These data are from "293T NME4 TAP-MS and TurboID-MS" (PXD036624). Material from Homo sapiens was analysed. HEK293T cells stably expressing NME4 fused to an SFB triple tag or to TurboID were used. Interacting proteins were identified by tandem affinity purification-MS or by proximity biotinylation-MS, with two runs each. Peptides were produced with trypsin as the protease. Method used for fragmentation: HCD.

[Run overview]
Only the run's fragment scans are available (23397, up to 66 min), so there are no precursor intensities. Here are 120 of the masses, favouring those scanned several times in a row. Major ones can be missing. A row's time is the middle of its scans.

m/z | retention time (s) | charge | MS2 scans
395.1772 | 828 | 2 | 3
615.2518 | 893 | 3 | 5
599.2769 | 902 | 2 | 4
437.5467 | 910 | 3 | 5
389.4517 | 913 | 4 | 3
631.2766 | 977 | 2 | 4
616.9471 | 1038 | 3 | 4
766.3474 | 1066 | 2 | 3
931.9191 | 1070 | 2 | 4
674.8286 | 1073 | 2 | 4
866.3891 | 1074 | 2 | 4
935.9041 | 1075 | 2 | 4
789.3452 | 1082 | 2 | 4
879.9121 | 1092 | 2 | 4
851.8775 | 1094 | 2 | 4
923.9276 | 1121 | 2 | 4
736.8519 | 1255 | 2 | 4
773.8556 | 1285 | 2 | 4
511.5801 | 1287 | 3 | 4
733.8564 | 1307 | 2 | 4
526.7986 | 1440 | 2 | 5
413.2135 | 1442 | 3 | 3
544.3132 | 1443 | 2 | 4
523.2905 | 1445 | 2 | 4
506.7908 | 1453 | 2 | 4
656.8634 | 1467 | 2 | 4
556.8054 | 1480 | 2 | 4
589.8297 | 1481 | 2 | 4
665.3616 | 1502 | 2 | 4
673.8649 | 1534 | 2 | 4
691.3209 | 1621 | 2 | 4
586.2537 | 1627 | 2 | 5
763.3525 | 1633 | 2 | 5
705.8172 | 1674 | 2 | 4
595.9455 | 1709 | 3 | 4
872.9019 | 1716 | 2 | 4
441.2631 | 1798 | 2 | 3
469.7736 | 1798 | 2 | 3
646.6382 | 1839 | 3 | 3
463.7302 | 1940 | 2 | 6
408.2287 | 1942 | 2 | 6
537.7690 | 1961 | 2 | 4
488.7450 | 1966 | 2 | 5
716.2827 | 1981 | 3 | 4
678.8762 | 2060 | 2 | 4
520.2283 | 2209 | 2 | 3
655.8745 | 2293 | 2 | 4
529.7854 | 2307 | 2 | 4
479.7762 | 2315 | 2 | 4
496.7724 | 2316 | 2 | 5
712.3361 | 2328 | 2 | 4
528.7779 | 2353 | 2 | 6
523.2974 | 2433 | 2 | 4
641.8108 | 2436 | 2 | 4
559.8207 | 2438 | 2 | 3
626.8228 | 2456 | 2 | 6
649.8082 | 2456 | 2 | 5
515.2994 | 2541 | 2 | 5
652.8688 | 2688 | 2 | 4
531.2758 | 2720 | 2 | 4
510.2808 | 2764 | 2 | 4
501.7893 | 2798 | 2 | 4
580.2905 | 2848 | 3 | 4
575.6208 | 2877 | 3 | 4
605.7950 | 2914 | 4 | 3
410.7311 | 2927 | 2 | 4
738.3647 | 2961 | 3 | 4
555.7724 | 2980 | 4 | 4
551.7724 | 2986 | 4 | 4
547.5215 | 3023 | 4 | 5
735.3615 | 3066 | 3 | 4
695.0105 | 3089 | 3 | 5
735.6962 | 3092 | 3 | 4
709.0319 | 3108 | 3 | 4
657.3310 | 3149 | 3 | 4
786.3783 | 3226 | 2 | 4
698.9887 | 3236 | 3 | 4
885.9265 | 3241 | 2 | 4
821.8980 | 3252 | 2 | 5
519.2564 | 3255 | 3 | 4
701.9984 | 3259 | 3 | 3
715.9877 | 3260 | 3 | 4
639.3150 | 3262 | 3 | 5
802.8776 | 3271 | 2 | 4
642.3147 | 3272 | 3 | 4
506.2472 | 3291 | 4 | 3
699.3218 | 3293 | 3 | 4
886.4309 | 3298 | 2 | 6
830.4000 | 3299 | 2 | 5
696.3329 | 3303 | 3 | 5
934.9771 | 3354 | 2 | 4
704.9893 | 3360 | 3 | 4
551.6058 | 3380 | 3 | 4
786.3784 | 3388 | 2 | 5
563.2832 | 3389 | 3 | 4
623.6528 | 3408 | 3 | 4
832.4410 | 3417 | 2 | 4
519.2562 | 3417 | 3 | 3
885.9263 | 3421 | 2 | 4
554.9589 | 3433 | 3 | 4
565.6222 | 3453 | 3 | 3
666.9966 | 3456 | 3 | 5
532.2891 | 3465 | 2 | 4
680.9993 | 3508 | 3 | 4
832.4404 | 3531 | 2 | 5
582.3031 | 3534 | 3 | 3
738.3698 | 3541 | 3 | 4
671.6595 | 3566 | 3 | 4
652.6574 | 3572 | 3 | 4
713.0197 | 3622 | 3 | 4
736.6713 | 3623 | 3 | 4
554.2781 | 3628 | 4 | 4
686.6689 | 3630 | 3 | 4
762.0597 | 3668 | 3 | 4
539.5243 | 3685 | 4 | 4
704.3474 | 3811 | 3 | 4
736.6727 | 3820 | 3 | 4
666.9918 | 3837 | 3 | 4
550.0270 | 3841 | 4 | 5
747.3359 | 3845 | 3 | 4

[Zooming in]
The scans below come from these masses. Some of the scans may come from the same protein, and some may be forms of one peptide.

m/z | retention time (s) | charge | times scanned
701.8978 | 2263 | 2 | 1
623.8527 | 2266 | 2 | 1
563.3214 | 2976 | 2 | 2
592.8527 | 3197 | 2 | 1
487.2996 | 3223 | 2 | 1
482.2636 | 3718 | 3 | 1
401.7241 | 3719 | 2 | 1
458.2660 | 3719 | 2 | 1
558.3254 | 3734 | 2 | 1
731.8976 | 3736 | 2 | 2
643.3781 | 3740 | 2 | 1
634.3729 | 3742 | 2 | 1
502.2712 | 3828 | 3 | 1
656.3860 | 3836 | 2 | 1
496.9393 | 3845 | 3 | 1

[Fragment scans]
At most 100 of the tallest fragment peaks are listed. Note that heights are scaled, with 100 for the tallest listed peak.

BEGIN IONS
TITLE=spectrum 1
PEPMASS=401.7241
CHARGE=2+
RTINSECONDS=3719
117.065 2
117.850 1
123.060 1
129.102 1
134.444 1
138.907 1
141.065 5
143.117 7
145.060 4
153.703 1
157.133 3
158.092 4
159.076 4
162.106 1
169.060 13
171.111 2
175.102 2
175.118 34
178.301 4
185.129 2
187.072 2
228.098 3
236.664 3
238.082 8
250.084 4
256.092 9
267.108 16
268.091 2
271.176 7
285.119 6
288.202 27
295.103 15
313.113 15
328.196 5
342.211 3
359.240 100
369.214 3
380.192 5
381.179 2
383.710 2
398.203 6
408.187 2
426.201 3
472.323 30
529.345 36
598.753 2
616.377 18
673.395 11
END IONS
Ranking: {"EGSGLALR": "confident"}
Source protein: Thioredoxin-dependent peroxide reductase, mitochondrial (PRDX3, P30048)
Assigned peaks: [(117.065, "int. GS-CO"), (143.117, "int. GL-CO"), (145.060, "int. GS"), (157.133, "int. LA-CO"), (158.092, "y(1)-NH3"), (159.076, "a(2)"), (169.060, "b(2)-H2O"), (171.111, "int. GL"), (175.118, "y(1)"), (185.129, "int. LA"), (187.072, "b(2)"), (236.664, "y(4)²⁺"), (256.092, "b(3)-H2O"), (271.176, "y(2)-NH3"), (288.202, "y(2)"), (313.113, "b(4)-H2O"), (328.196, "y(7)-H2O²⁺"), (342.211, "y(3)-NH3"), (359.240, "y(3)"), (426.201, "b(5)-H2O"), (472.323, "y(4)"), (529.345, "y(5)"), (616.377, "y(6)"), (673.395, "y(7)")]

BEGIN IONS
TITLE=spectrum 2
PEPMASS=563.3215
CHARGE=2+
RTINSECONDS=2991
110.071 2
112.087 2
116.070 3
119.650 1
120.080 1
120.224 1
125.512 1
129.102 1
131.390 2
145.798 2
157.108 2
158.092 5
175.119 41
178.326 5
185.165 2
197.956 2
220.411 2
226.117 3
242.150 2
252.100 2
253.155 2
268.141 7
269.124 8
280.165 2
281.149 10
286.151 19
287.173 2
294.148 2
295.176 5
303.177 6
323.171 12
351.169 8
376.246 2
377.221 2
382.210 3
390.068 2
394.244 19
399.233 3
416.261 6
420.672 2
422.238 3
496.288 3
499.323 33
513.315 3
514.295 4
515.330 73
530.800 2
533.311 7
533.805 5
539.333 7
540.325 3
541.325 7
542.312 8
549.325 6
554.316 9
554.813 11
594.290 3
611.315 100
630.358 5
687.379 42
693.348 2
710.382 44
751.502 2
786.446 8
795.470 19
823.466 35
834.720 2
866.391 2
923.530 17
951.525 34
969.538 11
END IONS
Ranking: unknown

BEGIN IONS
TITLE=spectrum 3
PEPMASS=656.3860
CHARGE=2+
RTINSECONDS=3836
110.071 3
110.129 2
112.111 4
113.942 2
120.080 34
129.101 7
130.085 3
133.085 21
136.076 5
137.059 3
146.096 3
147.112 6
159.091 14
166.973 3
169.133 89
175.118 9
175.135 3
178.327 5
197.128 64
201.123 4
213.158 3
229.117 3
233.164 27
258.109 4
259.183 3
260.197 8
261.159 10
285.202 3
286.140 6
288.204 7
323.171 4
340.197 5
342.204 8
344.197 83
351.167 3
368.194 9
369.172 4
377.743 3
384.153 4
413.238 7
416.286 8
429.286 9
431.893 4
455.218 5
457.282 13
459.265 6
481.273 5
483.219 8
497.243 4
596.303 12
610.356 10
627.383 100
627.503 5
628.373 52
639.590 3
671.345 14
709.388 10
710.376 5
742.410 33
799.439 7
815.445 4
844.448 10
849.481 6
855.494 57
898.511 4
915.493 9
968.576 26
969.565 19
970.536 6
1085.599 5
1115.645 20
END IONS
Ranking: {"(+26.02)-GLFIIDPNGVIK": "fairly confident"}
Source protein: Thioredoxin-dependent peroxide reductase, mitochondrial (PRDX3, P30048)
Assigned peaks: [(120.080, "F immonium"), (129.101, "y(1)-H2O"), (130.085, "y(1)-NH3"), (147.112, "y(1)"), (169.133, "a(2)"), (197.128, "b(2)"), (201.123, "int. ID-CO"), (213.158, "int. VI"), (229.117, "int. ID"), (233.164, "int. LF-CO"), (260.197, "y(2)"), (261.159, "int. LF"), (342.204, "int. IID"), (344.197, "b(3)"), (368.194, "int. PNGV"), (384.153, "int. DPNG"), (416.286, "y(4)"), (429.286, "a(4)"), (457.282, "b(4)"), (481.273, "int. PNGVI"), (610.356, "y(6)-NH3"), (627.383, "y(6)"), (742.410, "y(7)"), (855.494, "y(8)"), (968.576, "y(9)"), (1115.645, "y(10)")]

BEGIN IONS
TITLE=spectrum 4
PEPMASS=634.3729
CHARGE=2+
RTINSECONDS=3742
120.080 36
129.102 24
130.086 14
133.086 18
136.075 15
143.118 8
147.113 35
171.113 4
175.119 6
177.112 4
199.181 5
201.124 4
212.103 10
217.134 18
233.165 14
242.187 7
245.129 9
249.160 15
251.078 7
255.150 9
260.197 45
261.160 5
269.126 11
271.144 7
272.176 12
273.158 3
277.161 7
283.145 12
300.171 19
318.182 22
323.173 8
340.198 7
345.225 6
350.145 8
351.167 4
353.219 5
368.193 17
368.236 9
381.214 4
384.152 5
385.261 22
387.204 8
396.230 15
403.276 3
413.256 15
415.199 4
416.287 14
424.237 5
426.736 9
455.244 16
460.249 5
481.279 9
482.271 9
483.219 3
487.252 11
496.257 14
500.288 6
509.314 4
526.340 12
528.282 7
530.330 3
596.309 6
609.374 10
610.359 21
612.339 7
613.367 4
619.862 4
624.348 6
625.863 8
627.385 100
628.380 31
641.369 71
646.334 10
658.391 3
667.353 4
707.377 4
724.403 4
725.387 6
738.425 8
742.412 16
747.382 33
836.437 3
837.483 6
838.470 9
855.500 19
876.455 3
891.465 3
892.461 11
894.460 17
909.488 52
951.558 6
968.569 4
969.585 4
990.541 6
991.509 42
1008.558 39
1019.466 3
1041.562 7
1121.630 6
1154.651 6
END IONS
Ranking: unidentified

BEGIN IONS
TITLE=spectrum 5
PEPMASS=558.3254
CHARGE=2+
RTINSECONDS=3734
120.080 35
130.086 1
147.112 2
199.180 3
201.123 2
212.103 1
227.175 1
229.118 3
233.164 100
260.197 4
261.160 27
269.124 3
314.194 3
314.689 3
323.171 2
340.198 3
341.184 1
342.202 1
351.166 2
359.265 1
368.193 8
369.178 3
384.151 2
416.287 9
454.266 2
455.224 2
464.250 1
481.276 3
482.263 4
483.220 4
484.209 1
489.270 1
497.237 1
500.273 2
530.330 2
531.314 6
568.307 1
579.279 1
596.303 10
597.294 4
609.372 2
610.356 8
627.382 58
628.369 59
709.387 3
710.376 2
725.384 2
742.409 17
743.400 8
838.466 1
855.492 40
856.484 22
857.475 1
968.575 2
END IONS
Relative to scan 3, the neutral mass is about 196.12 Da lighter. Recurring here: that scan's y(1), y(2), y(4), y(6), y(7), y(8) and y(9). Shifted by that mass: scan 3's b(4) to 261.160 (b(2) here).
Ranking: {"FIIDPNGVIK": "confident"}
Source protein: Thioredoxin-dependent peroxide reductase, mitochondrial (PRDX3, P30048)
Assigned peaks: [(120.080, "F immonium"), (130.086, "y(1)-NH3"), (147.112, "y(1)"), (199.180, "int. II-CO"), (201.123, "int. ID-CO"), (212.103, "int. PN"), (227.175, "int. II"), (229.118, "int. ID"), (233.164, "a(2)"), (260.197, "y(2)"), (261.160, "b(2)"), (269.124, "int. PNG"), (314.194, "y(6)²⁺"), (342.202, "int. IID"), (359.265, "y(3)"), (368.193, "int. PNGV"), (384.151, "int. DPNG"), (416.287, "y(4)"), (481.276, "int. PNGVI"), (489.270, "b(4)"), (530.330, "y(5)"), (568.307, "b(5)-H2O"), (610.356, "y(6)-NH3"), (627.382, "y(6)"), (725.384, "y(7)-NH3"), (742.409, "y(7)"), (838.466, "y(8)-NH3"), (855.492, "y(8)"), (968.575, "y(9)")]

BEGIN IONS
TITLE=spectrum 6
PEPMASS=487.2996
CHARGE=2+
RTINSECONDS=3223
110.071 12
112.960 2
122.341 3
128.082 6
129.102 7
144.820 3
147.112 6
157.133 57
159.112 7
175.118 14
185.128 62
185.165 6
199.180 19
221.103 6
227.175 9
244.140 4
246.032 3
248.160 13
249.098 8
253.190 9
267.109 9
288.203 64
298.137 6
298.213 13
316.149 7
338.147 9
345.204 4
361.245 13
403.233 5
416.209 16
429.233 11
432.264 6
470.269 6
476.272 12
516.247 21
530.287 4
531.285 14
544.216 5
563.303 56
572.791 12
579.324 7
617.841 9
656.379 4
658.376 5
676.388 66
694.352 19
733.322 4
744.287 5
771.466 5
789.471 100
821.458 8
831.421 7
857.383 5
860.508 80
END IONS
Ranking: {"IALLSDLTK": "confident"}
Source protein: Thioredoxin-dependent peroxide reductase, mitochondrial (PRDX3, P30048)
Assigned peaks: [(129.102, "y(1)-H2O"), (147.112, "y(1)"), (157.133, "a(2)"), (185.128, "b(2)"), (199.180, "int. LL-CO"), (227.175, "int. LL"), (248.160, "y(2)"), (298.137, "int. LSD-H2O"), (298.213, "b(3)"), (316.149, "int. LSD"), (361.245, "y(3)"), (429.233, "int. LLSD"), (476.272, "y(4)"), (563.303, "y(5)"), (658.376, "y(6)-H2O"), (676.388, "y(6)"), (771.466, "y(7)-H2O"), (789.471, "y(7)"), (860.508, "y(8)")]

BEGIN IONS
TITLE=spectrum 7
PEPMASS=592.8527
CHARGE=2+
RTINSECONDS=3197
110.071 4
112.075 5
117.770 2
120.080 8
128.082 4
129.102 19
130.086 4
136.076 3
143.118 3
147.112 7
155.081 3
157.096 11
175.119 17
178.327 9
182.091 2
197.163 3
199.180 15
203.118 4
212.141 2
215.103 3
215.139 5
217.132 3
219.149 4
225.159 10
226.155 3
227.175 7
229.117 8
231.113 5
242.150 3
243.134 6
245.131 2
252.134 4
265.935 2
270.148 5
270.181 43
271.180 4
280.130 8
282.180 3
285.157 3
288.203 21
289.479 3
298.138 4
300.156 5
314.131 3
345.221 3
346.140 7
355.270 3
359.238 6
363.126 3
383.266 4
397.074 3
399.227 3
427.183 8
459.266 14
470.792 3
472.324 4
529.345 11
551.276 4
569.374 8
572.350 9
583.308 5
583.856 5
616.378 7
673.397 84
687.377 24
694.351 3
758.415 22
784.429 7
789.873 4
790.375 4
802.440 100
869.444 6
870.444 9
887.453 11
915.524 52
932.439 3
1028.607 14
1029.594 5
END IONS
Against scan 1, this peptide measures about 382.26 Da heavier. Shared peaks include that scan's y(1), y(2), y(3), y(4), y(5), y(6) and y(7).
Ranking: {"GVLLEGSGLALR": "confident"}
Source protein: Thioredoxin-dependent peroxide reductase, mitochondrial (PRDX3, P30048)
Assigned peaks: [(129.102, "a(2)"), (157.096, "b(2)"), (175.119, "y(1)"), (199.180, "int. LL-CO"), (215.139, "int. LE-CO"), (227.175, "int. LL"), (242.150, "int. GLA"), (243.134, "int. LE"), (270.181, "b(3)"), (288.203, "y(2)"), (300.156, "int. LEG"), (355.270, "a(4)"), (359.238, "y(3)"), (383.266, "b(4)"), (472.324, "y(4)"), (529.345, "y(5)"), (616.378, "y(6)"), (673.397, "y(7)"), (784.429, "y(8)-H2O"), (802.440, "y(8)"), (915.524, "y(9)"), (1028.607, "y(10)")]

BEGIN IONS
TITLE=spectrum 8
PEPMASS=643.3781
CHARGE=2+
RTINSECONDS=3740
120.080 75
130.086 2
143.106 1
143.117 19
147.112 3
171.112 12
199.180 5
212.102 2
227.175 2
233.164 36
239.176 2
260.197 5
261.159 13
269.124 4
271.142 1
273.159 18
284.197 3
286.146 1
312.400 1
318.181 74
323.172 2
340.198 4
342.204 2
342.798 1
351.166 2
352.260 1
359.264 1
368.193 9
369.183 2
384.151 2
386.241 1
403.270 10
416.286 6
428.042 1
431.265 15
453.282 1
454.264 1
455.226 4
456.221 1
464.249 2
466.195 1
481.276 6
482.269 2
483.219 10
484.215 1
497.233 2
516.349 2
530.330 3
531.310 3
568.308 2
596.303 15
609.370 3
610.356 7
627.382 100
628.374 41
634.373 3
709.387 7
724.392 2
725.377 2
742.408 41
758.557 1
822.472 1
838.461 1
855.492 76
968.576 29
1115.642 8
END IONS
Compared with scan 3, the neutral mass is about 26.02 Da lighter. Shared peaks include scan 3's y(1), y(2), y(4), y(6), y(7), y(8), y(9) and y(10). Moved by the same mass: scan 3's b(2) to 171.112, b(3) to 318.181, b(4) to 431.265.
Ranking: {"GLFIIDPNGVIK": "confident"}
Source protein: Thioredoxin-dependent peroxide reductase, mitochondrial (PRDX3, P30048)
Assigned peaks: [(120.080, "F immonium"), (130.086, "y(1)-NH3"), (143.117, "a(2)"), (147.112, "y(1)"), (171.112, "b(2)"), (199.180, "int. II-CO"), (212.102, "int. PN"), (227.175, "int. II"), (233.164, "int. LF-CO"), (260.197, "y(2)"), (261.159, "int. LF"), (269.124, "int. PNG"), (271.142, "int. NGV"), (318.181, "b(3)"), (342.204, "int. IID"), (359.264, "y(3)"), (368.193, "int. PNGV"), (384.151, "int. DPNG"), (403.270, "a(4)"), (416.286, "y(4)"), (431.265, "b(4)"), (481.276, "int. PNGVI"), (530.330, "y(5)"), (610.356, "y(6)-NH3"), (627.382, "y(6)"), (634.373, "p-H2O²⁺"), (724.392, "y(7)-H2O"), (725.377, "y(7)-NH3"), (742.408, "y(7)"), (838.461, "y(8)-NH3"), (855.492, "y(8)"), (968.576, "y(9)"), (1115.642, "y(10)")]

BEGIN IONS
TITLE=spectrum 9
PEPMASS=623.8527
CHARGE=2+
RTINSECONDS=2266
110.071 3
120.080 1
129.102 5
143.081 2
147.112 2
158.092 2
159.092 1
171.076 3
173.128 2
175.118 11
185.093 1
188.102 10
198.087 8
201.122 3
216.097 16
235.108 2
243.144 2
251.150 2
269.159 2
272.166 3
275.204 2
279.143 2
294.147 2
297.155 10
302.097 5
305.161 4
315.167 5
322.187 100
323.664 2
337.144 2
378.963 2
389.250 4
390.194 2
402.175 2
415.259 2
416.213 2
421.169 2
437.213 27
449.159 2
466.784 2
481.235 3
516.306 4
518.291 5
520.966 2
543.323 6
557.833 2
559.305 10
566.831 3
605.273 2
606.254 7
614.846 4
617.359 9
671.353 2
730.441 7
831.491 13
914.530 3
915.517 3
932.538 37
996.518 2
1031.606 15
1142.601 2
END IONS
Ranking: {"NTVTTLVENKK": "confident"}
Source protein: Large ribosomal subunit protein eL8 (RPL7A, P62424)
Assigned peaks: [(129.102, "y(1)-H2O"), (147.112, "y(1)"), (173.128, "int. TV-CO"), (188.102, "a(2)"), (198.087, "b(2)-H2O"), (201.122, "int. TV"), (216.097, "b(2)"), (243.144, "int. NK"), (275.204, "y(2)"), (297.155, "b(3)-H2O"), (315.167, "b(3)"), (389.250, "y(3)"), (416.213, "b(4)"), (516.306, "y(9)²⁺"), (518.291, "y(4)"), (566.831, "y(10)²⁺"), (614.846, "p-H2O²⁺"), (617.359, "y(5)"), (730.441, "y(6)"), (831.491, "y(7)"), (914.530, "y(8)-H2O"), (915.517, "y(8)-NH3"), (932.538, "y(8)"), (1031.606, "y(9)")]

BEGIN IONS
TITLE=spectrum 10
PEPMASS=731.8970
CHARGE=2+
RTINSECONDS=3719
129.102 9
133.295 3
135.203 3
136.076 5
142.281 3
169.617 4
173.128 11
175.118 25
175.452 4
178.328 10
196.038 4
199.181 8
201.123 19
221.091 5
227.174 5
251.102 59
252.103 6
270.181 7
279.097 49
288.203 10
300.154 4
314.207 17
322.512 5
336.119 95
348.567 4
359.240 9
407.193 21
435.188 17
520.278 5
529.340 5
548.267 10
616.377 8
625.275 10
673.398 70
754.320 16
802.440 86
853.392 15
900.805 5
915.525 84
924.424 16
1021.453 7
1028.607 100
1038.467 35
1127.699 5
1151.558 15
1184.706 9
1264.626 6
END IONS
Compared with scan 7, the neutral mass is about 278.09 Da heavier. The peaks in common include scan 7's y(2), y(3), y(5), y(6), y(7), y(8), y(9) and y(10). Shifted by that mass: that scan's b(2) to 435.188 (b(4) here), b(3) to 548.267 (b(5) here).
Ranking: {"DYGVLLEGSGLALR": "confident"}
Source protein: Thioredoxin-dependent peroxide reductase, mitochondrial (PRDX3, P30048)
Assigned peaks: [(136.076, "Y immonium"), (175.118, "y(1)"), (199.181, "int. LL-CO"), (221.091, "int. YG"), (227.174, "int. LL"), (251.102, "a(2)"), (270.181, "int. GVL"), (279.097, "b(2)"), (288.203, "y(2)"), (300.154, "int. LEG"), (336.119, "b(3)"), (359.240, "y(3)"), (407.193, "a(4)"), (435.188, "b(4)"), (520.278, "a(5)"), (529.340, "y(5)"), (548.267, "b(5)"), (616.377, "y(6)"), (673.398, "y(7)"), (802.440, "y(8)"), (915.525, "y(9)"), (1028.607, "y(10)"), (1184.706, "y(12)")]

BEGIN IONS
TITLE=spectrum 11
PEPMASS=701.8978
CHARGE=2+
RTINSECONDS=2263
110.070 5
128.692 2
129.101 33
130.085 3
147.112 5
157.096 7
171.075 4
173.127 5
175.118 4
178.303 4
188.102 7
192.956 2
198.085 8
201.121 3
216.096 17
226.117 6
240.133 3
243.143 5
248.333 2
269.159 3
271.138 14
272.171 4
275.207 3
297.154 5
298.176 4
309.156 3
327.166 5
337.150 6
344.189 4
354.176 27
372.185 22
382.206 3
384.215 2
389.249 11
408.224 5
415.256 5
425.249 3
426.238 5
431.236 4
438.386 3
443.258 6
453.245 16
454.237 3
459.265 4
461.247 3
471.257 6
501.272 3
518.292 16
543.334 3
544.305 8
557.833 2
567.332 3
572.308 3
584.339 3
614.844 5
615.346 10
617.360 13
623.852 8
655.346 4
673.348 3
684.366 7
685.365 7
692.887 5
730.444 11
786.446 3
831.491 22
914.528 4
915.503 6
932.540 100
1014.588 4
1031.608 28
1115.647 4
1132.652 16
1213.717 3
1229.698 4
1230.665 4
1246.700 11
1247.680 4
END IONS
Compared with scan 9, the neutral mass is about 156.09 Da heavier. Recurring here: that scan's y(2), y(3), y(4), y(5), y(6), y(7), y(8) and y(9). Moved by the same mass: scan 9's b(2) to 372.185 (b(4) here), b(3) to 471.257 (b(5) here), b(4) to 572.308 (b(6) here).
Ranking: {"GVNTVTTLVENKK": "confident"}
Source protein: Large ribosomal subunit protein eL8 (RPL7A, P62424)
Assigned peaks: [(129.101, "a(2)"), (130.085, "y(1)-NH3"), (147.112, "y(1)"), (157.096, "b(2)"), (173.127, "int. TV-CO"), (188.102, "int. NT-CO"), (198.085, "int. NT-H2O"), (201.121, "int. TV"), (216.096, "int. NT"), (243.143, "a(3)"), (271.138, "b(3)"), (275.207, "y(2)"), (344.189, "a(4)"), (354.176, "b(4)-H2O"), (372.185, "b(4)"), (389.249, "y(3)"), (415.256, "int. VTTL"), (443.258, "a(5)"), (453.245, "b(5)-H2O"), (471.257, "b(5)"), (501.272, "y(4)-NH3"), (518.292, "y(4)"), (544.305, "a(6)"), (557.833, "y(10)-H2O²⁺"), (572.308, "b(6)"), (614.844, "y(11)-H2O²⁺"), (615.346, "y(11)-NH3²⁺"), (617.360, "y(5)"), (623.852, "y(11)²⁺"), (655.346, "b(7)-H2O"), (673.348, "b(7)"), (692.887, "p-H2O²⁺"), (730.444, "y(6)"), (831.491, "y(7)"), (914.528, "y(8)-H2O"), (915.503, "y(8)-NH3"), (932.540, "y(8)"), (1014.588, "y(9)-NH3"), (1031.608, "y(9)"), (1132.652, "y(10)"), (1246.700, "y(11)")]

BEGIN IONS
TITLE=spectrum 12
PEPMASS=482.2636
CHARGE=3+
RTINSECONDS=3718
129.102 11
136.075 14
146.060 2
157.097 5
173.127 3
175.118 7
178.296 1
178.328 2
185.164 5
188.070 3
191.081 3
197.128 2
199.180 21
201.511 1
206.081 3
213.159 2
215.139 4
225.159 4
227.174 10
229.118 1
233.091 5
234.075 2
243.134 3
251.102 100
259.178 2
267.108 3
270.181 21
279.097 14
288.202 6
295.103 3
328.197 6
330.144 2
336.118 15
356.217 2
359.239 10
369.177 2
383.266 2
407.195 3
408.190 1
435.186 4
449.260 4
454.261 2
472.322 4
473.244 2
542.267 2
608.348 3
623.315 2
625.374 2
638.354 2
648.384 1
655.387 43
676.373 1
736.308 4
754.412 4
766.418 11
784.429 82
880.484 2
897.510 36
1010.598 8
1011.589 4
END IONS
Compared with scan 10, this peptide measures about 18.01 Da lighter. The peaks in common include scan 10's b(2), b(3), b(4), y(1), y(2) and y(3). Shifted by that mass: scan 10's y(7) to 655.387, y(8) to 784.429, y(9) to 897.510, y(10) to 1010.598.
Ranking: {"DYGVLLEGS(-18.01)GLALR": "fairly confident"}
Source protein: Thioredoxin-dependent peroxide reductase, mitochondrial (PRDX3, P30048)
Assigned peaks: [(129.102, "int. GV-CO"), (136.075, "Y immonium"), (157.097, "int. GV"), (175.118, "y(1)"), (185.164, "int. VL-CO"), (199.180, "int. LL-CO"), (213.159, "int. VL"), (215.139, "int. LE-CO"), (227.174, "int. LL"), (243.134, "int. LE"), (251.102, "a(2)"), (270.181, "int. GVL"), (279.097, "b(2)"), (288.202, "y(2)"), (328.197, "y(7)²⁺"), (336.118, "b(3)"), (356.217, "int. LLE"), (359.239, "y(3)"), (369.177, "int. LEGS(-18.01)"), (383.266, "int. GVLL"), (407.195, "a(4)"), (435.186, "b(4)"), (449.260, "y(9)²⁺"), (472.322, "y(4)"), (638.354, "y(7)-NH3"), (655.387, "y(7)"), (766.418, "y(8)-H2O"), (784.429, "y(8)"), (880.484, "y(9)-NH3"), (897.510, "y(9)"), (1010.598, "y(10)")]

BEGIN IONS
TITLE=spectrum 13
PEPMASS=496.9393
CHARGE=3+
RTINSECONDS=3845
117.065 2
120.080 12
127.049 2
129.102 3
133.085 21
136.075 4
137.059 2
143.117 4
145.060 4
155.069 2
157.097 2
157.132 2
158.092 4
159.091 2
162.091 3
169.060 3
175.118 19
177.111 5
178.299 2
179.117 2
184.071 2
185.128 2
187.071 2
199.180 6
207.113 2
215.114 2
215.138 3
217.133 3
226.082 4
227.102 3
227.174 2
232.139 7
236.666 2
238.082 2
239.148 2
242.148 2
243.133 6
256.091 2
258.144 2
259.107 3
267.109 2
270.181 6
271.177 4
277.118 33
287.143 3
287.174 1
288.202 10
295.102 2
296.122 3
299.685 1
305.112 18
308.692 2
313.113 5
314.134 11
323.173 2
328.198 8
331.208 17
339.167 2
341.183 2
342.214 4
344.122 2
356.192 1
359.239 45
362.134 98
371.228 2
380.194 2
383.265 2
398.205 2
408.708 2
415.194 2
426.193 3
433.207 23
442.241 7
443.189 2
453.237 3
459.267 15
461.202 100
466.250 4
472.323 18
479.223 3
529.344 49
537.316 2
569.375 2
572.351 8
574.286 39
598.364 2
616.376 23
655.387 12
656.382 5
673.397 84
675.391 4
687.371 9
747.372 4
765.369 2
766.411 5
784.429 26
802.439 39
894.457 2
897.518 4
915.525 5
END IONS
Against scan 10, the neutral mass is about 26.02 Da heavier. The peaks in common include scan 10's y(1), y(2), y(3), y(5), y(6), y(7), y(8) and y(9). Shifted by that mass: scan 10's b(2) to 305.112, b(3) to 362.134, b(4) to 461.202, b(5) to 574.286.
Ranking: {"(+26.02)-DYGVLLEGSGLALR": "fairly confident"}
Source protein: Thioredoxin-dependent peroxide reductase, mitochondrial (PRDX3, P30048)
Assigned peaks: [(117.065, "int. GS-CO"), (127.049, "int. GS-H2O"), (129.102, "int. GV-CO"), (136.075, "Y immonium"), (145.060, "int. GS"), (157.097, "int. GV"), (157.132, "int. LA-CO"), (158.092, "y(1)-NH3"), (169.060, "int. EG-H2O"), (175.118, "y(1)"), (185.128, "int. LA"), (187.071, "int. EG"), (199.180, "int. LL-CO"), (215.138, "int. LE-CO"), (227.174, "int. LL"), (236.666, "y(4)²⁺"), (242.148, "int. GLA"), (243.133, "int. LE"), (258.144, "int. SGL"), (270.181, "int. GVL"), (271.177, "y(2)-NH3"), (277.118, "a(2)"), (288.202, "y(2)"), (299.685, "y(6)-H2O²⁺"), (305.112, "b(2)"), (308.692, "y(6)²⁺"), (328.198, "y(7)-H2O²⁺"), (342.214, "y(3)-NH3"), (344.122, "b(3)-H2O"), (359.239, "y(3)"), (362.134, "b(3)"), (383.265, "int. GVLL"), (433.207, "a(4)"), (443.189, "b(4)-H2O"), (461.202, "b(4)"), (472.323, "y(4)"), (529.344, "y(5)"), (574.286, "b(5)"), (598.364, "y(6)-H2O"), (616.376, "y(6)"), (655.387, "y(7)-H2O"), (673.397, "y(7)"), (687.371, "b(6)"), (784.429, "y(8)-H2O"), (802.439, "y(8)"), (897.518, "y(9)-H2O"), (915.525, "y(9)")]

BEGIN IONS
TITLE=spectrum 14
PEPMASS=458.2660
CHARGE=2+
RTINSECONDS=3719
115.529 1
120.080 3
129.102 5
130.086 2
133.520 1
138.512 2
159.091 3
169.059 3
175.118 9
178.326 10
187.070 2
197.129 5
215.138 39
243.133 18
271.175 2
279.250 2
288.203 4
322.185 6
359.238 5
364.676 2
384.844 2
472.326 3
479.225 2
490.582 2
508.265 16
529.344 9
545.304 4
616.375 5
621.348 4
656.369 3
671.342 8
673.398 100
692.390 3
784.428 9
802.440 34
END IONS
Relative to scan 1, the neutral mass is about 113.08 Da heavier. Shared peaks include scan 1's y(1), y(2), y(3), y(4), y(5), y(6) and y(7).
Ranking: {"LEGSGLALR": "confident"}
Source protein: Thioredoxin-dependent peroxide reductase, mitochondrial (PRDX3, P30048)
Assigned peaks: [(169.059, "int. EG-H2O"), (175.118, "y(1)"), (187.070, "int. EG"), (215.138, "a(2)"), (243.133, "b(2)"), (271.175, "y(2)-NH3"), (288.203, "y(2)"), (359.238, "y(3)"), (472.326, "y(4)"), (529.344, "y(5)"), (616.375, "y(6)"), (656.369, "y(7)-NH3"), (673.398, "y(7)"), (784.428, "y(8)-H2O"), (802.440, "y(8)")]

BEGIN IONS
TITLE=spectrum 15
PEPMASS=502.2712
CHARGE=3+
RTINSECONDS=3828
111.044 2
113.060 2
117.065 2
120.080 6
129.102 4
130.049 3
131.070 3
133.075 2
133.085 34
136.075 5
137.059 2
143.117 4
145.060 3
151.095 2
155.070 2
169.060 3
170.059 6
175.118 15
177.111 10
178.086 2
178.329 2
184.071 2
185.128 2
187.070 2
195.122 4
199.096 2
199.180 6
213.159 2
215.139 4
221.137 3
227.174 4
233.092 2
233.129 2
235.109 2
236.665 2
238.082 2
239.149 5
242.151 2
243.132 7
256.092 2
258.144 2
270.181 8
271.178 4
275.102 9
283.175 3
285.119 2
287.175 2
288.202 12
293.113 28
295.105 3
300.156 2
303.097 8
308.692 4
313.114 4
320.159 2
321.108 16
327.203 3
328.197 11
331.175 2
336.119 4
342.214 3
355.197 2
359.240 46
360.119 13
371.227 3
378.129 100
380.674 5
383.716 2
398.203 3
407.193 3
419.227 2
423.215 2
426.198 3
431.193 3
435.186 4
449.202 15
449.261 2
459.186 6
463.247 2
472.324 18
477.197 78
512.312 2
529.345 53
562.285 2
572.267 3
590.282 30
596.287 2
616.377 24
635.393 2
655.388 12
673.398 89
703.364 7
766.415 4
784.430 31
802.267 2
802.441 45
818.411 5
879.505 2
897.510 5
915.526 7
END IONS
Compared with scan 10, the neutral mass is about 42.01 Da heavier. The peaks in common include scan 10's y(1), y(2), y(3), y(5), y(6), y(7), y(8) and y(9). Moved by the same mass: that scan's b(2) to 321.108, b(3) to 378.129, b(4) to 477.197, b(5) to 590.282.
Ranking: {"(+42.01)-DYGVLLEGSGLALR": "fairly confident"}
Source protein: Thioredoxin-dependent peroxide reductase, mitochondrial (PRDX3, P30048)
Assigned peaks: [(117.065, "int. GS-CO"), (130.049, "a(1)"), (136.075, "Y immonium"), (145.060, "int. GS"), (169.060, "int. EG-H2O"), (175.118, "y(1)"), (185.128, "int. LA"), (187.070, "int. EG"), (199.180, "int. LL-CO"), (213.159, "int. VL"), (215.139, "int. LE-CO"), (227.174, "int. LL"), (236.665, "y(4)²⁺"), (242.151, "int. GLA"), (243.132, "int. LE"), (258.144, "int. SGL"), (270.181, "int. GVL"), (271.178, "y(2)-NH3"), (288.202, "y(2)"), (293.113, "a(2)"), (300.156, "int. LEG"), (303.097, "b(2)-H2O"), (308.692, "y(6)²⁺"), (320.159, "int. YGV"), (321.108, "b(2)"), (328.197, "y(7)-H2O²⁺"), (342.214, "y(3)-NH3"), (359.240, "y(3)"), (360.119, "b(3)-H2O"), (378.129, "b(3)"), (449.202, "a(4)"), (449.261, "y(9)-H2O²⁺"), (459.186, "b(4)-H2O"), (472.324, "y(4)"), (477.197, "b(4)"), (529.345, "y(5)"), (562.285, "a(5)"), (572.267, "b(5)-H2O"), (590.282, "b(5)"), (616.377, "y(6)"), (655.388, "y(7)-H2O"), (673.398, "y(7)"), (703.364, "b(6)"), (784.430, "y(8)-H2O"), (802.441, "y(8)"), (897.510, "y(9)-H2O"), (915.526, "y(9)")]

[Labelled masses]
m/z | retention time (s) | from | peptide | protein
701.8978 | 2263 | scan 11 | GVNTVTTLVENKK | RPL7A
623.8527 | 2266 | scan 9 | NTVTTLVENKK | RPL7A
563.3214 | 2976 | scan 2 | not assigned | -
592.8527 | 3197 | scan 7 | GVLLEGSGLALR | PRDX3
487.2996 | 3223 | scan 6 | IALLSDLTK | PRDX3
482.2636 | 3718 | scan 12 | DYGVLLEGS(-18.01)GLALR | PRDX3
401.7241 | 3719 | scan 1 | EGSGLALR | PRDX3
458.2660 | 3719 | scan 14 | LEGSGLALR | PRDX3
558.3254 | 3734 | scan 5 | FIIDPNGVIK | PRDX3
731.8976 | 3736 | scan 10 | DYGVLLEGSGLALR | PRDX3
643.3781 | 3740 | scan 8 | GLFIIDPNGVIK | PRDX3
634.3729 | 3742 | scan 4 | not assigned | -
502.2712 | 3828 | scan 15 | (+42.01)-DYGVLLEGSGLALR | PRDX3
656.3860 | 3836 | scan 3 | (+26.02)-GLFIIDPNGVIK | PRDX3
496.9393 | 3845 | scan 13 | (+26.02)-DYGVLLEGSGLALR | PRDX3

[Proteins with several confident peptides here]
- Scans 1, 3, 5, 6, 7, 8, 10, 12, 13, 14 and 15: 7 peptides of Thioredoxin-dependent peroxide reductase, mitochondrial (PRDX3, P30048). These scans cover residues 158-166 and 171-196 of its 256 residues.
- Scans 9 and 11: 2 peptides of Large ribosomal subunit protein eL8 (RPL7A, P62424). These scans cover residues 139-151 of its 266 residues.